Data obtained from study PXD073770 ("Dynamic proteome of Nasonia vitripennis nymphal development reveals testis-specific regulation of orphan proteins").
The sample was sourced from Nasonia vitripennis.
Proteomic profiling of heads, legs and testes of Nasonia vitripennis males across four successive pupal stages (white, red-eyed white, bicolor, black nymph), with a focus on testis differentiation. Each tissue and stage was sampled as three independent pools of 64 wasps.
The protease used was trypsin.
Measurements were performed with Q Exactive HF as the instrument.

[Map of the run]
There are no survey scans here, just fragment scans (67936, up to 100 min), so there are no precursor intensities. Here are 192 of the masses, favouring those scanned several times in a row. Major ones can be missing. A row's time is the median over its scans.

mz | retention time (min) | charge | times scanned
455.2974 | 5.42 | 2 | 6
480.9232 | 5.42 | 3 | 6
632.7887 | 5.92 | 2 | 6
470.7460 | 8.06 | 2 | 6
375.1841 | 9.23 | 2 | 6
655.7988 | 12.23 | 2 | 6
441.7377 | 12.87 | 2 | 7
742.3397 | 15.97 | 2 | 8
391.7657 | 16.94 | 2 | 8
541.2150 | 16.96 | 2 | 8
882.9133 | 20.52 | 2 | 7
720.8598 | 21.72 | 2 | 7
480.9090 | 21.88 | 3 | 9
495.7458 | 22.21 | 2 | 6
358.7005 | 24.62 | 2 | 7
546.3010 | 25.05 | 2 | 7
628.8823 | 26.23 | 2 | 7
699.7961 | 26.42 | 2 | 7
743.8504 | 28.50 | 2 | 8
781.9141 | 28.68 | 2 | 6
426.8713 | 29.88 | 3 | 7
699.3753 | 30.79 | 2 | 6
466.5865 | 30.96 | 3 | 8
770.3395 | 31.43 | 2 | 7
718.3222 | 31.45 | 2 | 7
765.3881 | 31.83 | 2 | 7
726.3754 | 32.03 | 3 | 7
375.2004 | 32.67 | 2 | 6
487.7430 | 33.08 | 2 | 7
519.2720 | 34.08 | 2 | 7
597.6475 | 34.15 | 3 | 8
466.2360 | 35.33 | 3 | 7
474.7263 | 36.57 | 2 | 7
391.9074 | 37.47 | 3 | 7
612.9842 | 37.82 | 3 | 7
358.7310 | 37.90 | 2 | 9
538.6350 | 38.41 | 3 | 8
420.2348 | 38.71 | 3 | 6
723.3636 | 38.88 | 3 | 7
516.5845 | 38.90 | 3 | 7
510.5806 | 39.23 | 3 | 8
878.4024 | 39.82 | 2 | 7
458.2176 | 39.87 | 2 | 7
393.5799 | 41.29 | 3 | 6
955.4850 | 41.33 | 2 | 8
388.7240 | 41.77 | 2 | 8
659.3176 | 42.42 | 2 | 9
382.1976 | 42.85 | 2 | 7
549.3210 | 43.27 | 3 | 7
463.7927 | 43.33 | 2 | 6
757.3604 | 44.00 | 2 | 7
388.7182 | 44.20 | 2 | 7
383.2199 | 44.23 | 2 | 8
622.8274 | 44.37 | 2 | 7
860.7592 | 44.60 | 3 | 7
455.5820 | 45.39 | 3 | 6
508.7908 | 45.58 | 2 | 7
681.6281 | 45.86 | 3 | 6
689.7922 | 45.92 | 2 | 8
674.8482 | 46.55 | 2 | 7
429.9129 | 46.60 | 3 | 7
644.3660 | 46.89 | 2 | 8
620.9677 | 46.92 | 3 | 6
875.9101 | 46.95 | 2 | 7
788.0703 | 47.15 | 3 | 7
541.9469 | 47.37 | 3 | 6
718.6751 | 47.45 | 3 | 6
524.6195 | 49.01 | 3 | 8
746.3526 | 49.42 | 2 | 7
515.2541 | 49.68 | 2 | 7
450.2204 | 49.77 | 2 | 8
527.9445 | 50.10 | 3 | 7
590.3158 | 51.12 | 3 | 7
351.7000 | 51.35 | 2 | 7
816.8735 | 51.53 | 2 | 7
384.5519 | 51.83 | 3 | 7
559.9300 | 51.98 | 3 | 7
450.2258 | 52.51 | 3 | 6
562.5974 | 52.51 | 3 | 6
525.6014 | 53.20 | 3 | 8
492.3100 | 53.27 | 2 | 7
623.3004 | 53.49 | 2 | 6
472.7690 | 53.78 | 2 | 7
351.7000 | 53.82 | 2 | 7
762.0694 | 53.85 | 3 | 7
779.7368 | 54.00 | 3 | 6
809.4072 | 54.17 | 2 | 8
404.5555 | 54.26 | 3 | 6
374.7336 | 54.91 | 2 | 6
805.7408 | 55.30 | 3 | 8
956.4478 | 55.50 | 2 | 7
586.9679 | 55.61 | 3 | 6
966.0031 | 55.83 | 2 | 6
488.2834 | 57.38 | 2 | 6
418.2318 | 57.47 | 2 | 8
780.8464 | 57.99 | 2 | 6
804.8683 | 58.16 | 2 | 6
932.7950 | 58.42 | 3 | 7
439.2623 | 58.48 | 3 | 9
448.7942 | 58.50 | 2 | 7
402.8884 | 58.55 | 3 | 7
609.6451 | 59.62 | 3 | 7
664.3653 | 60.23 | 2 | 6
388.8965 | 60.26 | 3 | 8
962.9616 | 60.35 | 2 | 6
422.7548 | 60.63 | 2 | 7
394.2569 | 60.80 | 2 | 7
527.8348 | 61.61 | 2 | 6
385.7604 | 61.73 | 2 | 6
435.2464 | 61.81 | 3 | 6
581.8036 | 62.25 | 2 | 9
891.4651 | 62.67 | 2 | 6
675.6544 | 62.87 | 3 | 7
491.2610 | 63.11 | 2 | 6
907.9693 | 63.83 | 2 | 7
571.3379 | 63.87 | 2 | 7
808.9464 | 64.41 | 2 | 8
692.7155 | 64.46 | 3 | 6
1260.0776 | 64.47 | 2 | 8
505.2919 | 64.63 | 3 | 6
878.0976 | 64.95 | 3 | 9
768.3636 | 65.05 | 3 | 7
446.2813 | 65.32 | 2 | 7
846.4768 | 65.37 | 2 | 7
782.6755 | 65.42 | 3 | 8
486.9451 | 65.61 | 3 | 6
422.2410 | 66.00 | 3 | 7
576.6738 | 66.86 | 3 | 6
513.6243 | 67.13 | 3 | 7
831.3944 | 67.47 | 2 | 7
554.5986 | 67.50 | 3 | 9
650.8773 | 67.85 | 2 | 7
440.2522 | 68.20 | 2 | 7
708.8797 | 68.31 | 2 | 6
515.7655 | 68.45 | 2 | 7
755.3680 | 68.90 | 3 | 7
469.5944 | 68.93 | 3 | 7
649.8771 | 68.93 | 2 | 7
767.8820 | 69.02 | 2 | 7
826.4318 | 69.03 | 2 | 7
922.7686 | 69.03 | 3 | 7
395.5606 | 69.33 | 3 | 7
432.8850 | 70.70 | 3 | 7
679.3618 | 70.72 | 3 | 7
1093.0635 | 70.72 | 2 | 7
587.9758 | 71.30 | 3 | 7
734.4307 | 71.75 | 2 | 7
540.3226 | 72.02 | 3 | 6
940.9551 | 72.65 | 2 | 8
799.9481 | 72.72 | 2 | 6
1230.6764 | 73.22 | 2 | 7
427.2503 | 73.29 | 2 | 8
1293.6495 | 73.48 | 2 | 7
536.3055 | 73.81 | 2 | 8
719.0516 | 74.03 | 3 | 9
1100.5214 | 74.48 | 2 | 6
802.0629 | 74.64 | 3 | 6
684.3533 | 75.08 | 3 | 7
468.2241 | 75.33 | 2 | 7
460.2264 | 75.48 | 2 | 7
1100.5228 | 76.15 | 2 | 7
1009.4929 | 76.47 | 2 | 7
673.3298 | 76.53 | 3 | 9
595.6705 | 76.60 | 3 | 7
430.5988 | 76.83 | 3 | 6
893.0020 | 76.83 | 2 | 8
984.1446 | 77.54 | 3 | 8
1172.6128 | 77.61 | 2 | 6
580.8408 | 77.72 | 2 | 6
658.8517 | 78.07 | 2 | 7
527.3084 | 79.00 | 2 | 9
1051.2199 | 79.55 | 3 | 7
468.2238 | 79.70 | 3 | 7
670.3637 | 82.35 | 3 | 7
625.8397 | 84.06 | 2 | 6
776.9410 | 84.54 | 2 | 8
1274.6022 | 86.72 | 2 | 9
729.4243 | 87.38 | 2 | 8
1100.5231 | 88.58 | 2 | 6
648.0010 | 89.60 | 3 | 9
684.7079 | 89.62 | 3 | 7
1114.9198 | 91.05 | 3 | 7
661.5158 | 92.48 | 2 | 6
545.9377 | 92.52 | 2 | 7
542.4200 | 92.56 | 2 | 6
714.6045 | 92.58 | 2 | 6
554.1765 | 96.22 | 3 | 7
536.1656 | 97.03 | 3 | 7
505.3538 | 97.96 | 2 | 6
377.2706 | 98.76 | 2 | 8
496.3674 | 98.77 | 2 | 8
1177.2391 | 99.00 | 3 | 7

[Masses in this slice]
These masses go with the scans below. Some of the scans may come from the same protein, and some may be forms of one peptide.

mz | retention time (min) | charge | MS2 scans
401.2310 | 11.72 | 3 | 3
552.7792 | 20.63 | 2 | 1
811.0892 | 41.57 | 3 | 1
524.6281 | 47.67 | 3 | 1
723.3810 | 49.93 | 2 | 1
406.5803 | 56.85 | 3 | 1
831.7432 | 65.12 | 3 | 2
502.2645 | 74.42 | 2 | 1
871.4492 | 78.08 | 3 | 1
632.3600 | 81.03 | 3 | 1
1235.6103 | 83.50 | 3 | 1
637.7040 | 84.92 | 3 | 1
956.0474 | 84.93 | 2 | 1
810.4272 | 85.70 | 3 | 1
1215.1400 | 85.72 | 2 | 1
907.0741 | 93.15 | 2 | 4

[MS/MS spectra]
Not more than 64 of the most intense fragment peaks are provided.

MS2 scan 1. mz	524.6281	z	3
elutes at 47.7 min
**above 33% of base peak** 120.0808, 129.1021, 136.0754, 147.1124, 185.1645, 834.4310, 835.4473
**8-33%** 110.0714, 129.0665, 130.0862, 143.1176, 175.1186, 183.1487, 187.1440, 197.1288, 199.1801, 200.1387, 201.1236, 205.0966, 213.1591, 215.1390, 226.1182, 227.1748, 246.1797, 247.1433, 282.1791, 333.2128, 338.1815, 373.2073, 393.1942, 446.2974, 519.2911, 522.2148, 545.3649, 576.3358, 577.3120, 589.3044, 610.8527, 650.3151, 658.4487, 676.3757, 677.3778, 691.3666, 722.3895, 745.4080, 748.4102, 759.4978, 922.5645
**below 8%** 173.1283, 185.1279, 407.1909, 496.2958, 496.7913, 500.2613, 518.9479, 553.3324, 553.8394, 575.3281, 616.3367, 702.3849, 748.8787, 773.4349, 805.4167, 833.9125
Ions assigned:
147.1124 y1 +K
246.1797 y2 +V
333.2128 y3 +S
446.2974 y4 +L
545.3649 y5 +V
658.4487 y6 +L
759.4978 y7 +T
922.5645 y8 +Y
722.3895 y12(2+)
407.1909 b3 +KYD
522.2148 b4 +D
650.3151 b5 +K
129.1021 y1-H2O
130.0862 y1-NH3
215.1390 y4-NH3(2+)
518.9479 p-NH3(3+)
136.0754 immonium Y
Leading candidate: KYDDKYTLVLSVK
Estimated confidence: confident, 99%
Next best: -

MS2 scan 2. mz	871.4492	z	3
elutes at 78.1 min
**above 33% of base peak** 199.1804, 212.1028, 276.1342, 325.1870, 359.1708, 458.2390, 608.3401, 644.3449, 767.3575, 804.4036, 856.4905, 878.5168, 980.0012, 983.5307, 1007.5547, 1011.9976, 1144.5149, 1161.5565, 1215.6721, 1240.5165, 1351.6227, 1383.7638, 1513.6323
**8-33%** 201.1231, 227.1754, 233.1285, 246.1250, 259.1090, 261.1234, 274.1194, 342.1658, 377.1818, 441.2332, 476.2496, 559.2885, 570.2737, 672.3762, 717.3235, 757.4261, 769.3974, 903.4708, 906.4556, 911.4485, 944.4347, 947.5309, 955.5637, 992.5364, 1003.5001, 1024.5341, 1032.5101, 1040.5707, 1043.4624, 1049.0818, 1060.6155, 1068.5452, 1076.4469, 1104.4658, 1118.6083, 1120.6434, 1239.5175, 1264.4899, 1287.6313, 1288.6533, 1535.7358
Ions assigned:
804.4036 y6
903.4708 y7 +V
1032.5101 y8 +E
1161.5565 y9 +E
947.5309 b8
1060.6155 b9 +I
Leading candidate: VLLLHENQINNYEEVC(cam)DLIQR
Estimated confidence: probable, 90%
Next best: -
Another precursor seems to contribute: FQTVIPNIYAIGDC(cam)IHGPM(ox)LAHK/3 at m/z 871.11, with b2 276.1342, b3 377.1818, b4 476.2496, y7 769.3974, y8 906.4556, y12 1351.6227, y14 1535.7358

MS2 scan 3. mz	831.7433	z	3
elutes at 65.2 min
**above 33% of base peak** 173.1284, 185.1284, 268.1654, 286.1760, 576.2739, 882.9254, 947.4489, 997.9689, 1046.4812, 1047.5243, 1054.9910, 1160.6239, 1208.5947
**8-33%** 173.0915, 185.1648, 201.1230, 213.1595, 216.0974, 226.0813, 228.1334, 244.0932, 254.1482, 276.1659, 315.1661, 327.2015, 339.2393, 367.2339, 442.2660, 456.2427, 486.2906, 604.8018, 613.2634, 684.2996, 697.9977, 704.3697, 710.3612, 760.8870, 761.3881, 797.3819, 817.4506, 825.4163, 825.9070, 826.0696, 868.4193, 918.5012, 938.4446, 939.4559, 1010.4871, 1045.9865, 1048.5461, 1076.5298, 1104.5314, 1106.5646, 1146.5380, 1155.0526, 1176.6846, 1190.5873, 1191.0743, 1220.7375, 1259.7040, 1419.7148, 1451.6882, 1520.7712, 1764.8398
Ions assigned:
276.1659 y2 +TR
576.2739 y5 +GNE
704.3697 y6 +K
817.4506 y7 +L
918.5012 y8 +T
1160.6239 y10 +LE
1259.7040 y11 +V
1419.7148 y12 +C(cam)
710.3612 y12(2+)
1520.7712 y13 +T
760.8870 y13(2+)
825.4163 y14(2+) +E
1764.8398 y15 +D
882.9254 y15(2+)
947.4489 y16(2+) +E
997.9689 y17(2+) +T
1054.9910 y18(2+) +N
1104.5314 y19(2+) +V
1155.0526 y20(2+) +T
185.1284 b2 +IA
286.1760 b3 +T
938.4446 y16-H2O(2+)
1045.9865 y18-H2O(2+)
1046.4812 y18-NH3(2+)
1146.5380 y20-NH3(2+)
268.1654 b3-H2O
367.2339 b4-H2O
826.0696 p-NH3(3+)
173.0915 internal AT
173.1284 internal TV-CO
201.1230 internal TV
216.0974 internal NT
226.0813 internal NE-H2O
244.0932 internal NE
315.1661 internal TVN
761.3881 y13(2+) M+1
Leading candidate: IATVNTEDETC(cam)VLETLKGNETR
Estimated confidence: confident, 99%
Next best: -
Another precursor seems to contribute: VINEPTAAALAYGMDK/2 at m/z 832.42, with b2 213.1595, b3 327.2015, b4 456.2427, y5 613.2634, y6 684.2996, y7 797.3819, y8 868.4193, y9 939.4559, y12 1208.5947, y14 1451.6882

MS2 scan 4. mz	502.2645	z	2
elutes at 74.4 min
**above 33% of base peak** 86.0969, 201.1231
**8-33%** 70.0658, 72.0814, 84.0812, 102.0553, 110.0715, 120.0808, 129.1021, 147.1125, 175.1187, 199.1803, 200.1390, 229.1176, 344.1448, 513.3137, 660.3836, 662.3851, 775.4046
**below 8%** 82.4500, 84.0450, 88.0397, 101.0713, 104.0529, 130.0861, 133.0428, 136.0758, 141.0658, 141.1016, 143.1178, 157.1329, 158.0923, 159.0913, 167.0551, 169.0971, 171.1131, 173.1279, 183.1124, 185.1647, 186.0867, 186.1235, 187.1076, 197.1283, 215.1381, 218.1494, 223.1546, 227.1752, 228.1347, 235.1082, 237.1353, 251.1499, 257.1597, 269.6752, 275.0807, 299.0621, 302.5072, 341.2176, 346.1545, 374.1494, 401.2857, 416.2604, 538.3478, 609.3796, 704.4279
Ions assigned:
175.1187 y1 +R
416.2604 y4 +ALG
513.3137 y5 +P
257.1597 y5(2+)
660.3836 y6 +F
775.4046 y7 +D
229.1176 b2 +DL
344.1448 b3 +D
158.0923 y1-NH3
88.0397 a1
201.1231 a2
141.1016 internal PA-CO
143.1178 internal LG-CO
169.0971 internal PA
171.1131 internal LG
70.0658 immonium P
86.0969 immonium L/I
120.0808 immonium F
Leading candidate: DLDFPALGR
Estimated confidence: confident, 99%
Next best: -

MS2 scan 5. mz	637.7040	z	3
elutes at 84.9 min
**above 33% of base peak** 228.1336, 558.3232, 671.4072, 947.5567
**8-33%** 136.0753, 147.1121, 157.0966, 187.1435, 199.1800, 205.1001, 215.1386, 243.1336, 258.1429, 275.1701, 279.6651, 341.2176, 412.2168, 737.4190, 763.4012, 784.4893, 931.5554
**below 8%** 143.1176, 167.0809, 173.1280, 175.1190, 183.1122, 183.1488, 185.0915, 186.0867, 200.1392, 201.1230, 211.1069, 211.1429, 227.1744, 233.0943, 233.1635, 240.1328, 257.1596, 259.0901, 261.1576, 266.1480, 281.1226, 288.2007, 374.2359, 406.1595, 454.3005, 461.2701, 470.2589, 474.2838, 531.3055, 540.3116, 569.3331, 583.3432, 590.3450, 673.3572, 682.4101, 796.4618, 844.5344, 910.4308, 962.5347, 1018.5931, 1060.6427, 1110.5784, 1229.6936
Ions assigned:
147.1121 y1 +K
275.1701 y2 +Q
374.2359 y3 +V
461.2701 y4 +S
558.3232 y5 +P
279.6651 y5(2+)
671.4072 y6 +L
784.4893 y7 +L
931.5554 y8 +F
1018.5931 y9 +S
1229.6936 y12 +GGP
228.1336 b2 +LN
341.2176 b3 +I
454.3005 b4 +I
583.3432 b5 +E
682.4101 b6 +V
257.1596 y2-H2O
258.1429 y2-NH3
540.3116 y5-H2O
211.1069 b2-NH3
962.5347 b10-H2O
1110.5784 b11-NH3
200.1392 a2
157.0966 internal VG
167.0809 internal PS-H2O
183.1488 internal LP-CO
185.0915 internal PS
199.1800 internal II-CO
211.1429 internal LP
215.1386 internal IE-CO
227.1744 internal II
233.1635 internal FL-CO
243.1336 internal IE
261.1576 internal FL
412.2168 internal PSVQ
470.2589 internal NIIE
Leading candidate: LNIIEVGGPSFLLPSVQK
Estimated confidence: confident, 99%
Next best: -
Another precursor seems to contribute: TMTLEEFLPIFSEVKK/3 at m/z 638.01, with b2 233.0943, y5 590.3450, y6 737.4190, y8 947.5567, y9 1060.6427

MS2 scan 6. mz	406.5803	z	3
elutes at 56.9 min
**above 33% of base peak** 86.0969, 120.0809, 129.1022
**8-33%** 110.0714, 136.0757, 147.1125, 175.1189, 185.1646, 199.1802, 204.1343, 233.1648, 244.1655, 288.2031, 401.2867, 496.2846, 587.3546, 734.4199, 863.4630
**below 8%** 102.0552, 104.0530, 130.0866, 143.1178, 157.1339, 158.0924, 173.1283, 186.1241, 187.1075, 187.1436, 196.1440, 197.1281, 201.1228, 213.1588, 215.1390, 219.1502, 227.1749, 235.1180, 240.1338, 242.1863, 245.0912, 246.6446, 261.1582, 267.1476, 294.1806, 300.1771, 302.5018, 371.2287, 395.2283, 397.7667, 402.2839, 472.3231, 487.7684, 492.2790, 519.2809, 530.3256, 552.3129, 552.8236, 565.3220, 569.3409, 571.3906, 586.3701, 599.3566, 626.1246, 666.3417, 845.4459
Ions assigned:
175.1189 y1 +R
288.2031 y2 +I
401.2867 y3 +L
530.3256 y4 +E
587.3546 y5 +G
294.1806 y5(2+)
734.4199 y6 +F
863.4630 y7 +E
496.2846 y8(2+) +K
552.8236 y9(2+) +I
227.1749 b2 +II
158.0924 y1-NH3
569.3409 y5-H2O
845.4459 y7-H2O
487.7684 y8-NH3(2+)
199.1802 a2
242.1863 internal IK
371.2287 internal IKE
86.0969 immonium L/I
102.0552 immonium E
120.0809 immonium F
Leading candidate: IIKEFGELIR
Estimated confidence: confident, 99%
Next best: -

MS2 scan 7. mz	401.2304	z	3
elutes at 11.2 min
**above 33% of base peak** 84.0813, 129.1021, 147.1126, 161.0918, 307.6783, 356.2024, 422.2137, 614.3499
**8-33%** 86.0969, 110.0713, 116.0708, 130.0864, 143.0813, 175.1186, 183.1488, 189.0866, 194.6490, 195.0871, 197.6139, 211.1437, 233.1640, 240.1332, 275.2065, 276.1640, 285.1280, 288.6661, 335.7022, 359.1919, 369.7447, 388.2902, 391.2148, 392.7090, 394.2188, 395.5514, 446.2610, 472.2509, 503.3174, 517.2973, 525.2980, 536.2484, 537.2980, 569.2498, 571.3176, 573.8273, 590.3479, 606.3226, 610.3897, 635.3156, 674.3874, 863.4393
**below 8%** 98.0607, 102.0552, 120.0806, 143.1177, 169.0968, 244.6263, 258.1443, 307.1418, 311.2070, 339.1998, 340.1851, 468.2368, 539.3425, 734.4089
Ions assigned:
147.1126 y1 +K
275.2065 y2 +K
388.2902 y3 +L
194.6490 y3(2+)
537.2980 y9(2+)
258.1443 b2 +KE
129.1021 y1-H2O
130.0864 y1-NH3
240.1332 b2-H2O
359.1919 a3
395.5514 p-NH3(3+)
84.0813 immonium K-NH3
86.0969 immonium L/I
102.0552 immonium E
Leading candidate: KEEAVQELKK
Estimated confidence: confident, 98%
Next best: -

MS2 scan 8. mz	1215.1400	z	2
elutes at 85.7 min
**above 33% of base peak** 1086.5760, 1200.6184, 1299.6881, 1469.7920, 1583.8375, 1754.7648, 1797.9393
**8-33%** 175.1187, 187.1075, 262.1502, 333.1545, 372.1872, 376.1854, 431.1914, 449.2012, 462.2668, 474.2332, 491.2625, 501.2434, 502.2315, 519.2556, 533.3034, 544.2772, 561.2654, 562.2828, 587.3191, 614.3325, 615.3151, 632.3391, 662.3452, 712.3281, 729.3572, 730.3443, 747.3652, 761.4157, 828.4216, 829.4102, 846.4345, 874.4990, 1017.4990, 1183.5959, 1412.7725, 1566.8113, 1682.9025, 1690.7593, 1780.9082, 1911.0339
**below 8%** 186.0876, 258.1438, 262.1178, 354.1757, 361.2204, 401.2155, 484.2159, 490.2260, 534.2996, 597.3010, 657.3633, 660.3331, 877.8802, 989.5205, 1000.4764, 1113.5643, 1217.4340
Ions assigned:
175.1187 y1 +R
262.1502 y2 +S
361.2204 y3 +V
462.2668 y4 +T
533.3034 y5 +A
662.3452 y6 +E
761.4157 y7 +V
874.4990 y8 +L
989.5205 y9 +D
1086.5760 y10 +P
1200.6184 y11 +N
1299.6881 y12 +V
1412.7725 y13 +I
1469.7920 y14 +G
1583.8375 y15 +N
1682.9025 y16 +V
1797.9393 y17 +D
187.1075 b2 +SV
258.1438 b3 +A
372.1872 b4 +N
519.2556 b5 +F
632.3391 b6 +I
747.3652 b7 +D
846.4345 b8 +V
1017.4990 b10 +NG
1183.5959 y11-NH3
1566.8113 y15-NH3
1780.9082 y17-NH3
354.1757 b4-H2O
501.2434 b5-H2O
502.2315 b5-NH3
614.3325 b6-H2O
615.3151 b6-NH3
729.3572 b7-H2O
730.3443 b7-NH3
828.4216 b8-H2O
829.4102 b8-NH3
1000.4764 b10-NH3
1113.5643 b11-NH3
491.2625 a5
186.0876 internal AN
262.1178 internal NF
333.1545 internal ANF
376.1854 internal FID
490.2260 internal NFID
Leading candidate: SVANFIDVNGIVNPDLVEATVSR
Estimated confidence: confident, 99%
Next best: -

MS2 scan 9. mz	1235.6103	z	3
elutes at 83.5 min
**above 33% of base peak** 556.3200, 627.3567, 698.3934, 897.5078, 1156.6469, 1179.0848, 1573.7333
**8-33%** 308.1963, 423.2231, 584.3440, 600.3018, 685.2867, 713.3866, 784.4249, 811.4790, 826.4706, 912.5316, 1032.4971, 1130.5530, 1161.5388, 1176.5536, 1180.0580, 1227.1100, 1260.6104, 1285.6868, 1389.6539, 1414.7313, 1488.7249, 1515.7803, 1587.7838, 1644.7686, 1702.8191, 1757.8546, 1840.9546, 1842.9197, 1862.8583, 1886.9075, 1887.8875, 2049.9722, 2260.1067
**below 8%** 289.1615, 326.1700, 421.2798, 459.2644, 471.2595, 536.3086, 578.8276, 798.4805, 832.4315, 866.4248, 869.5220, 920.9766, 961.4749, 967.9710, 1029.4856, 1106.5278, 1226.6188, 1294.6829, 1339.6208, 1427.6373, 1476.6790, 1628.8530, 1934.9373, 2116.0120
Ions assigned:
289.1615 y3 +GGR
459.2644 y5 +GL
627.3567 y7 +AP
698.3934 y8 +A
811.4790 y9 +L
912.5316 y10 +T
1156.6469 y12 +PF
578.8276 y12(2+)
1285.6868 y13 +E
1414.7313 y14 +E
1515.7803 y15 +T
1628.8530 y16 +L
1840.9546 y18 +PD
920.9766 y18(2+)
2116.0120 y20 +DC(cam)
832.4315 b7
961.4749 b8 +E
1032.4971 b9 +A
1161.5388 b10 +E
1260.6104 b11 +V
1389.6539 b12 +E
1488.7249 b13 +V
1587.7838 b14 +V
1702.8191 b15 +D
1862.8583 b16 +C(cam)
326.1700 internal PDL
Leading candidate: ALKENFEEAEVEVVDC(cam)PDLTEEPFTLAAPGLGGR with an M+2 precursor
Estimated confidence: confident, 99%
Next best: -

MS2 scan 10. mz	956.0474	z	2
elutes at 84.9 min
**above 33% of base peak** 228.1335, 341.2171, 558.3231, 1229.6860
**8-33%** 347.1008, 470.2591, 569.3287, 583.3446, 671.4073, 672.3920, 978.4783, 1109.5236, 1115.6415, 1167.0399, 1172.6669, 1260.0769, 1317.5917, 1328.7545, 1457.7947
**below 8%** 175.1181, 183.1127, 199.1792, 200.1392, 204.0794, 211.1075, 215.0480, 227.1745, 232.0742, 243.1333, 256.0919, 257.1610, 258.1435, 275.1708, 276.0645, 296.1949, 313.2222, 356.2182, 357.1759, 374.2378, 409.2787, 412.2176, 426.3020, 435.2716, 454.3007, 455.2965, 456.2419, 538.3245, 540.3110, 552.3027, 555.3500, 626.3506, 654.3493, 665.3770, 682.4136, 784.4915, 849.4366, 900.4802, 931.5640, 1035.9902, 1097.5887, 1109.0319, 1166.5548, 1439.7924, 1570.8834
The same neutral mass as scan 5, in a different charge state and at about the same time. The peaks in common include that scan's b6, y2, y3, y5, y6, y7, y8 and y12.
Ions assigned:
275.1708 y2 +QK
374.2378 y3 +V
558.3231 y5 +PS
671.4073 y6 +L
784.4915 y7 +L
931.5640 y8 +F
1115.6415 y10 +PS
1172.6669 y11 +G
1229.6860 y12 +G
1328.7545 y13 +V
1457.7947 y14 +E
1570.8834 y15 +I
228.1335 b2 +LN
341.2171 b3 +I
454.3007 b4 +I
583.3446 b5 +E
682.4136 b6 +V
257.1610 y2-H2O
258.1435 y2-NH3
540.3110 y5-H2O
1439.7924 y14-H2O
211.1075 b2-NH3
200.1392 a2
313.2222 a3
555.3500 a5
199.1792 internal II-CO
227.1745 internal II
243.1333 internal IE
356.2182 internal IIE
412.2176 internal PSVQ
470.2591 internal NIIE
Leading candidate: LNIIEVGGPSFLLPSVQK
Estimated confidence: confident, 99%
Next best: -

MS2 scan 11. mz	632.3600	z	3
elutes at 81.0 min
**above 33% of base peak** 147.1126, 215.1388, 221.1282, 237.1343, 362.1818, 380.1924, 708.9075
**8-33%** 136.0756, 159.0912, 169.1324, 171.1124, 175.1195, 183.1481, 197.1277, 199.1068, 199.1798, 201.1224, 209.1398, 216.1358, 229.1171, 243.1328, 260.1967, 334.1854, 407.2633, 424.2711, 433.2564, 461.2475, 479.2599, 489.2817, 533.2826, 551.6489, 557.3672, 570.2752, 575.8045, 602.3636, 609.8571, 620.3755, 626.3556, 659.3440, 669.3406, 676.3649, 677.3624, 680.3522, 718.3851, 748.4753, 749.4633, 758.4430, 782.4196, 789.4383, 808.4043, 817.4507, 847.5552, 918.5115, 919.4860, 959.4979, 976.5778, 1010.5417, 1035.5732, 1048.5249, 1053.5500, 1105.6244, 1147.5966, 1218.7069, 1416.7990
Ions assigned:
147.1126 y1 +K
260.1967 y2 +L
407.2633 y3 +F
620.3755 y5 +NV
748.4753 y6 +K
424.2711 y7(2+) +V
976.5778 y8 +E
1105.6244 y9 +E
1218.7069 y10 +L
609.8571 y10(2+)
1416.7990 y12 +PT
708.9075 y12(2+)
758.4430 y13(2+) +V
551.6489 y14(3+) +H
243.1328 b2 +EL
380.1924 b3 +H
479.2599 b4 +V
677.3624 b6 +PT
919.4860 b8 +LE
1048.5249 b9 +E
1147.5966 b10 +V
362.1818 b3-H2O
461.2475 b4-H2O
659.3440 b6-H2O
215.1388 a2
626.3556 p-H2O(3+)
169.1324 internal VP-CO
171.1124 internal PT-CO
197.1277 internal VP
199.1068 internal PT
201.1224 internal EV-CO
209.1398 internal HV-CO
229.1171 internal EV
237.1343 internal HV
334.1854 internal HVP
489.2817 internal KNVF
570.2752 internal PTLEE
669.3406 internal PTLEEV
Leading candidate: ELHVPTLEEVKNVFLK
Estimated confidence: confident, 99%
Next best: -
Another precursor seems to contribute: KFELSAPWEQFPNFR/3 at m/z 632.65, with y1 175.1195, y4 533.2826, b6 676.3649, y5 680.3522, y6 808.4043, b8 959.4979

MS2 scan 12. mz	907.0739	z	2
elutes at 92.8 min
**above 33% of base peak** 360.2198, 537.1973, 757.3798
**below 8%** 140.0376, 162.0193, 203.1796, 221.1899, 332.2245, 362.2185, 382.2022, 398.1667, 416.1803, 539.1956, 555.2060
Ions assigned: no assignments
Leading candidate: unknown

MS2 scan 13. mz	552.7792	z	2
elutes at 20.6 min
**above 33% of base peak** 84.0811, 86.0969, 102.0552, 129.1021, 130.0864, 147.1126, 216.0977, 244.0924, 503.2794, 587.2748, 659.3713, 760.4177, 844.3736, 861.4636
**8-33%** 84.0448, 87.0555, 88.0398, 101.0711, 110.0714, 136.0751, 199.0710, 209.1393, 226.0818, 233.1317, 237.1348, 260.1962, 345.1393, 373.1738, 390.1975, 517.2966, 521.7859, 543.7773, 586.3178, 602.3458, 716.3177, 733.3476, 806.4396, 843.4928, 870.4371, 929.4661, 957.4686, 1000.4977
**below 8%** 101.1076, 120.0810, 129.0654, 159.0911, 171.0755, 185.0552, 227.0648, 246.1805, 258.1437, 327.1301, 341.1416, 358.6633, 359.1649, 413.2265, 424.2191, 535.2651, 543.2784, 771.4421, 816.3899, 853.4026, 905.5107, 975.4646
Ions assigned:
147.1126 y1 +K
390.1975 y3 +NE
503.2794 y4 +I
602.3458 y5 +V
659.3713 y6 +G
760.4177 y7 +T
861.4636 y8 +T
244.0924 b2 +NE
345.1393 b3 +T
129.1021 y1-H2O
130.0864 y1-NH3
258.1437 y2-H2O
373.1738 y3-NH3
226.0818 b2-H2O
227.0648 b2-NH3
327.1301 b3-H2O
87.0555 a1
216.0977 a2
543.7773 p-H2O(2+)
84.0448 immonium E-H2O
84.0811 immonium K-NH3
86.0969 immonium L/I
101.1076 immonium K
102.0552 immonium E
Leading candidate: NETTGVINEK
Estimated confidence: confident, 99%
Next best: -
Another precursor seems to contribute: RSDLDEQLK/2 at m/z 552.29, with y2 260.1962, b3 359.1649, y4 517.2966, b5 587.2748, b6 716.3177, b7 844.3736

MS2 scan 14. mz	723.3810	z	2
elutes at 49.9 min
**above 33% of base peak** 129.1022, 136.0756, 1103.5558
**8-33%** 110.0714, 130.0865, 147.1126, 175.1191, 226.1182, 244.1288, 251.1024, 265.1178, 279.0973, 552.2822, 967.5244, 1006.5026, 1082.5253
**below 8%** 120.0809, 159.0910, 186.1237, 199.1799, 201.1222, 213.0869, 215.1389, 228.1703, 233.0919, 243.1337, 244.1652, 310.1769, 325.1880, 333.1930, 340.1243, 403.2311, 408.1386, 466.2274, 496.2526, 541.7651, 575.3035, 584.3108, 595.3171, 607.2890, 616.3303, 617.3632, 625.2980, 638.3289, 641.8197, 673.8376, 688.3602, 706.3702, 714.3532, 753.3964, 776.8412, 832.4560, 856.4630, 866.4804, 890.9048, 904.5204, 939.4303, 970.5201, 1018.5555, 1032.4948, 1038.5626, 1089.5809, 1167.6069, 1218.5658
Ions assigned:
466.2274 y4
1006.5026 y9
1103.5558 y10 +P
552.2822 y10(2+)
616.3303 y11(2+) +K
673.8376 y12(2+) +D
244.1288 y2-H2O
325.1880 b3-H2O
120.0809 immonium F
Leading candidate: VDKPPMALQFGKD
Estimated confidence: probable, 90%
Next best: -

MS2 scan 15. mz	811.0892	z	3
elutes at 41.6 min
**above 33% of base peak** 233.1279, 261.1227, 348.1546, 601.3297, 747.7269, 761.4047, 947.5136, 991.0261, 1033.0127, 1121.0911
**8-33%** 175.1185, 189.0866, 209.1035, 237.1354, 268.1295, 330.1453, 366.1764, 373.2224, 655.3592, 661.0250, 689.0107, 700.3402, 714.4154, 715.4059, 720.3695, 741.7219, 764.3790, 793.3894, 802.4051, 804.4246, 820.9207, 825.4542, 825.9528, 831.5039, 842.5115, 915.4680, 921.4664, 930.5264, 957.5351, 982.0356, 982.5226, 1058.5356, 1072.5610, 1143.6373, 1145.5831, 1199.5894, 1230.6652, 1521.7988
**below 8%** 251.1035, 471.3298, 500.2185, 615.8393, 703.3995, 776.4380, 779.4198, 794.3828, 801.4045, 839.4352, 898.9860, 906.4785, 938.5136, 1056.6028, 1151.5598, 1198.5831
Ions assigned: no assignments
Leading candidate: no peptide assigned
Part of the spectrum fits: STPYSPFKPGHSSVDKIPISER/3 at m/z 810.42, with y1 175.1185, b2 189.0866, y5 601.3297, y6 714.4154, y7 842.5115, y8 957.5351, y9 1056.6028, y10 1143.6373, b11 1199.5894, y11 1230.6652, y14 1521.7988

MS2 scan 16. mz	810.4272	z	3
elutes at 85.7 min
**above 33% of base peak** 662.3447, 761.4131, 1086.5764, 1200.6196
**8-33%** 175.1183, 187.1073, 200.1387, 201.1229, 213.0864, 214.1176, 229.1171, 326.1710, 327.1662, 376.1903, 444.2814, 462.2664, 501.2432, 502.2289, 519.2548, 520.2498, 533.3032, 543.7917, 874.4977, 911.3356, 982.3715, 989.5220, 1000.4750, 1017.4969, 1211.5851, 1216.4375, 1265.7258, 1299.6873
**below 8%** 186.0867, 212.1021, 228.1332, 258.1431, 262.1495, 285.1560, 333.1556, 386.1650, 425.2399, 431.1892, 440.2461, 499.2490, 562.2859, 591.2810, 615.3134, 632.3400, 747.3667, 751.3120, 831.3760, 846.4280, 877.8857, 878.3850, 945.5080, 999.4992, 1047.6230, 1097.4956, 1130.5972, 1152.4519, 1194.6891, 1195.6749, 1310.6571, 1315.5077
Same neutral mass as scan 8, in a different charge state and at about the same time. Shared peaks include scan 8's y5, y6, y7, y8, y9, y10, y11 and y12.
Ions assigned:
175.1183 y1 +R
262.1495 y2 +S
462.2664 y4 +TV
533.3032 y5 +A
662.3447 y6 +E
761.4131 y7 +V
874.4977 y8 +L
989.5220 y9 +D
1086.5764 y10 +P
543.7917 y10(2+)
1200.6196 y11 +N
1299.6873 y12 +V
187.1073 b2 +SV
258.1431 b3 +A
519.2548 b5 +NF
632.3400 b6 +I
747.3667 b7 +D
846.4280 b8 +V
1017.4969 b10 +NG
501.2432 b5-H2O
502.2289 b5-NH3
615.3134 b6-NH3
1000.4750 b10-NH3
186.0867 internal AN
201.1229 internal TV
212.1021 internal NP
213.0864 internal PD
214.1176 internal VN
229.1171 internal ID
285.1560 internal VAN
326.1710 internal PDL
333.1556 internal ANF
386.1650 internal DVNG
425.2399 internal PDLV
Leading candidate: SVANFIDVNGIVNPDLVEATVSR
Estimated confidence: confident, 99%
Next best: -
Another precursor seems to contribute: SVFDLLPSAALVSM(ox)AC(cam)C(cam)ASGSNR/3 at m/z 810.38, with y3 376.1903, y5 520.2498, b5 562.2859, y6 591.2810, y7 751.3120, y12 1315.5077

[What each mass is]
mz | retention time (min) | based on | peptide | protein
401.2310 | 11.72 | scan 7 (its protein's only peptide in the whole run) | KEEAVQELKK | Uncharacterized protein (A0A7M7QHP4) (rests on one peptide)
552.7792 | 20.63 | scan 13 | NETTGVINEK | Signal peptidase complex subunit 2 (A0A7M7T9H9)
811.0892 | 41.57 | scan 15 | not assigned | -
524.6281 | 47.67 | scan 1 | KYDDKYTLVLSVK | Signal peptidase complex subunit 2 (A0A7M7T9H9)
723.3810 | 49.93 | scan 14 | VDKPPMALQFGKD | Peptidase S1 domain-containing protein (A0A7M7HGU3)
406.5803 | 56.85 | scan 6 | IIKEFGELIR | Geranylgeranyl transferase type-2 subunit alpha (A0A7M7GFH1)
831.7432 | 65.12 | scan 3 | IATVNTEDETC(cam)VLETLKGNETR | Peptidase S1 domain-containing protein (A0A7M7HGU3)
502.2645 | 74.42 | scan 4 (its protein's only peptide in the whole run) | DLDFPALGR | RING-type E3 ubiquitin transferase (A0A7M7GDJ2) (rests on one peptide)
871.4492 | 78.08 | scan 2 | VLLLHENQINNYEEVC(cam)DLIQR | Geranylgeranyl transferase type-2 subunit alpha (A0A7M7GFH1)
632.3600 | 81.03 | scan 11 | ELHVPTLEEVKNVFLK | Peptidase S1 domain-containing protein (A0A7M7HGU3)
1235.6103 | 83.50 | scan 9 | ALKENFEEAEVEVVDC(cam)PDLTEEPFTLAAPGLGGR with an M+2 precursor | Peptidase S1 domain-containing protein (A0A7M7HGU3)
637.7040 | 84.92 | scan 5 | LNIIEVGGPSFLLPSVQK | Peptidase S1 domain-containing protein (A0A7M7HGU3)
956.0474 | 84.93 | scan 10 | LNIIEVGGPSFLLPSVQK | Peptidase S1 domain-containing protein (A0A7M7HGU3)
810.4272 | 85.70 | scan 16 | SVANFIDVNGIVNPDLVEATVSR | Signal peptidase complex subunit 2 (A0A7M7T9H9)
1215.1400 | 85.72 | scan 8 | SVANFIDVNGIVNPDLVEATVSR | Signal peptidase complex subunit 2 (A0A7M7T9H9)
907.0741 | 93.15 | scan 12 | not assigned | -

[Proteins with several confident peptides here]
- Scans 1, 8, 13 and 16: 3 peptides of Signal peptidase complex subunit 2 (A0A7M7T9H9). These scans cover residues 135-157 and 162-184 of its 196 residues.
- Scans 2 and 6: 2 peptides of Geranylgeranyl transferase type-2 subunit alpha (A0A7M7GFH1). These scans cover residues 380-389 and 494-514 of its 548 residues.
- Scans 3, 5, 9, 10, 11 and 14: 5 peptides of Peptidase S1 domain-containing protein (A0A7M7HGU3). These scans cover residues 436-503, 558-579 and 728-740 of its 740 residues.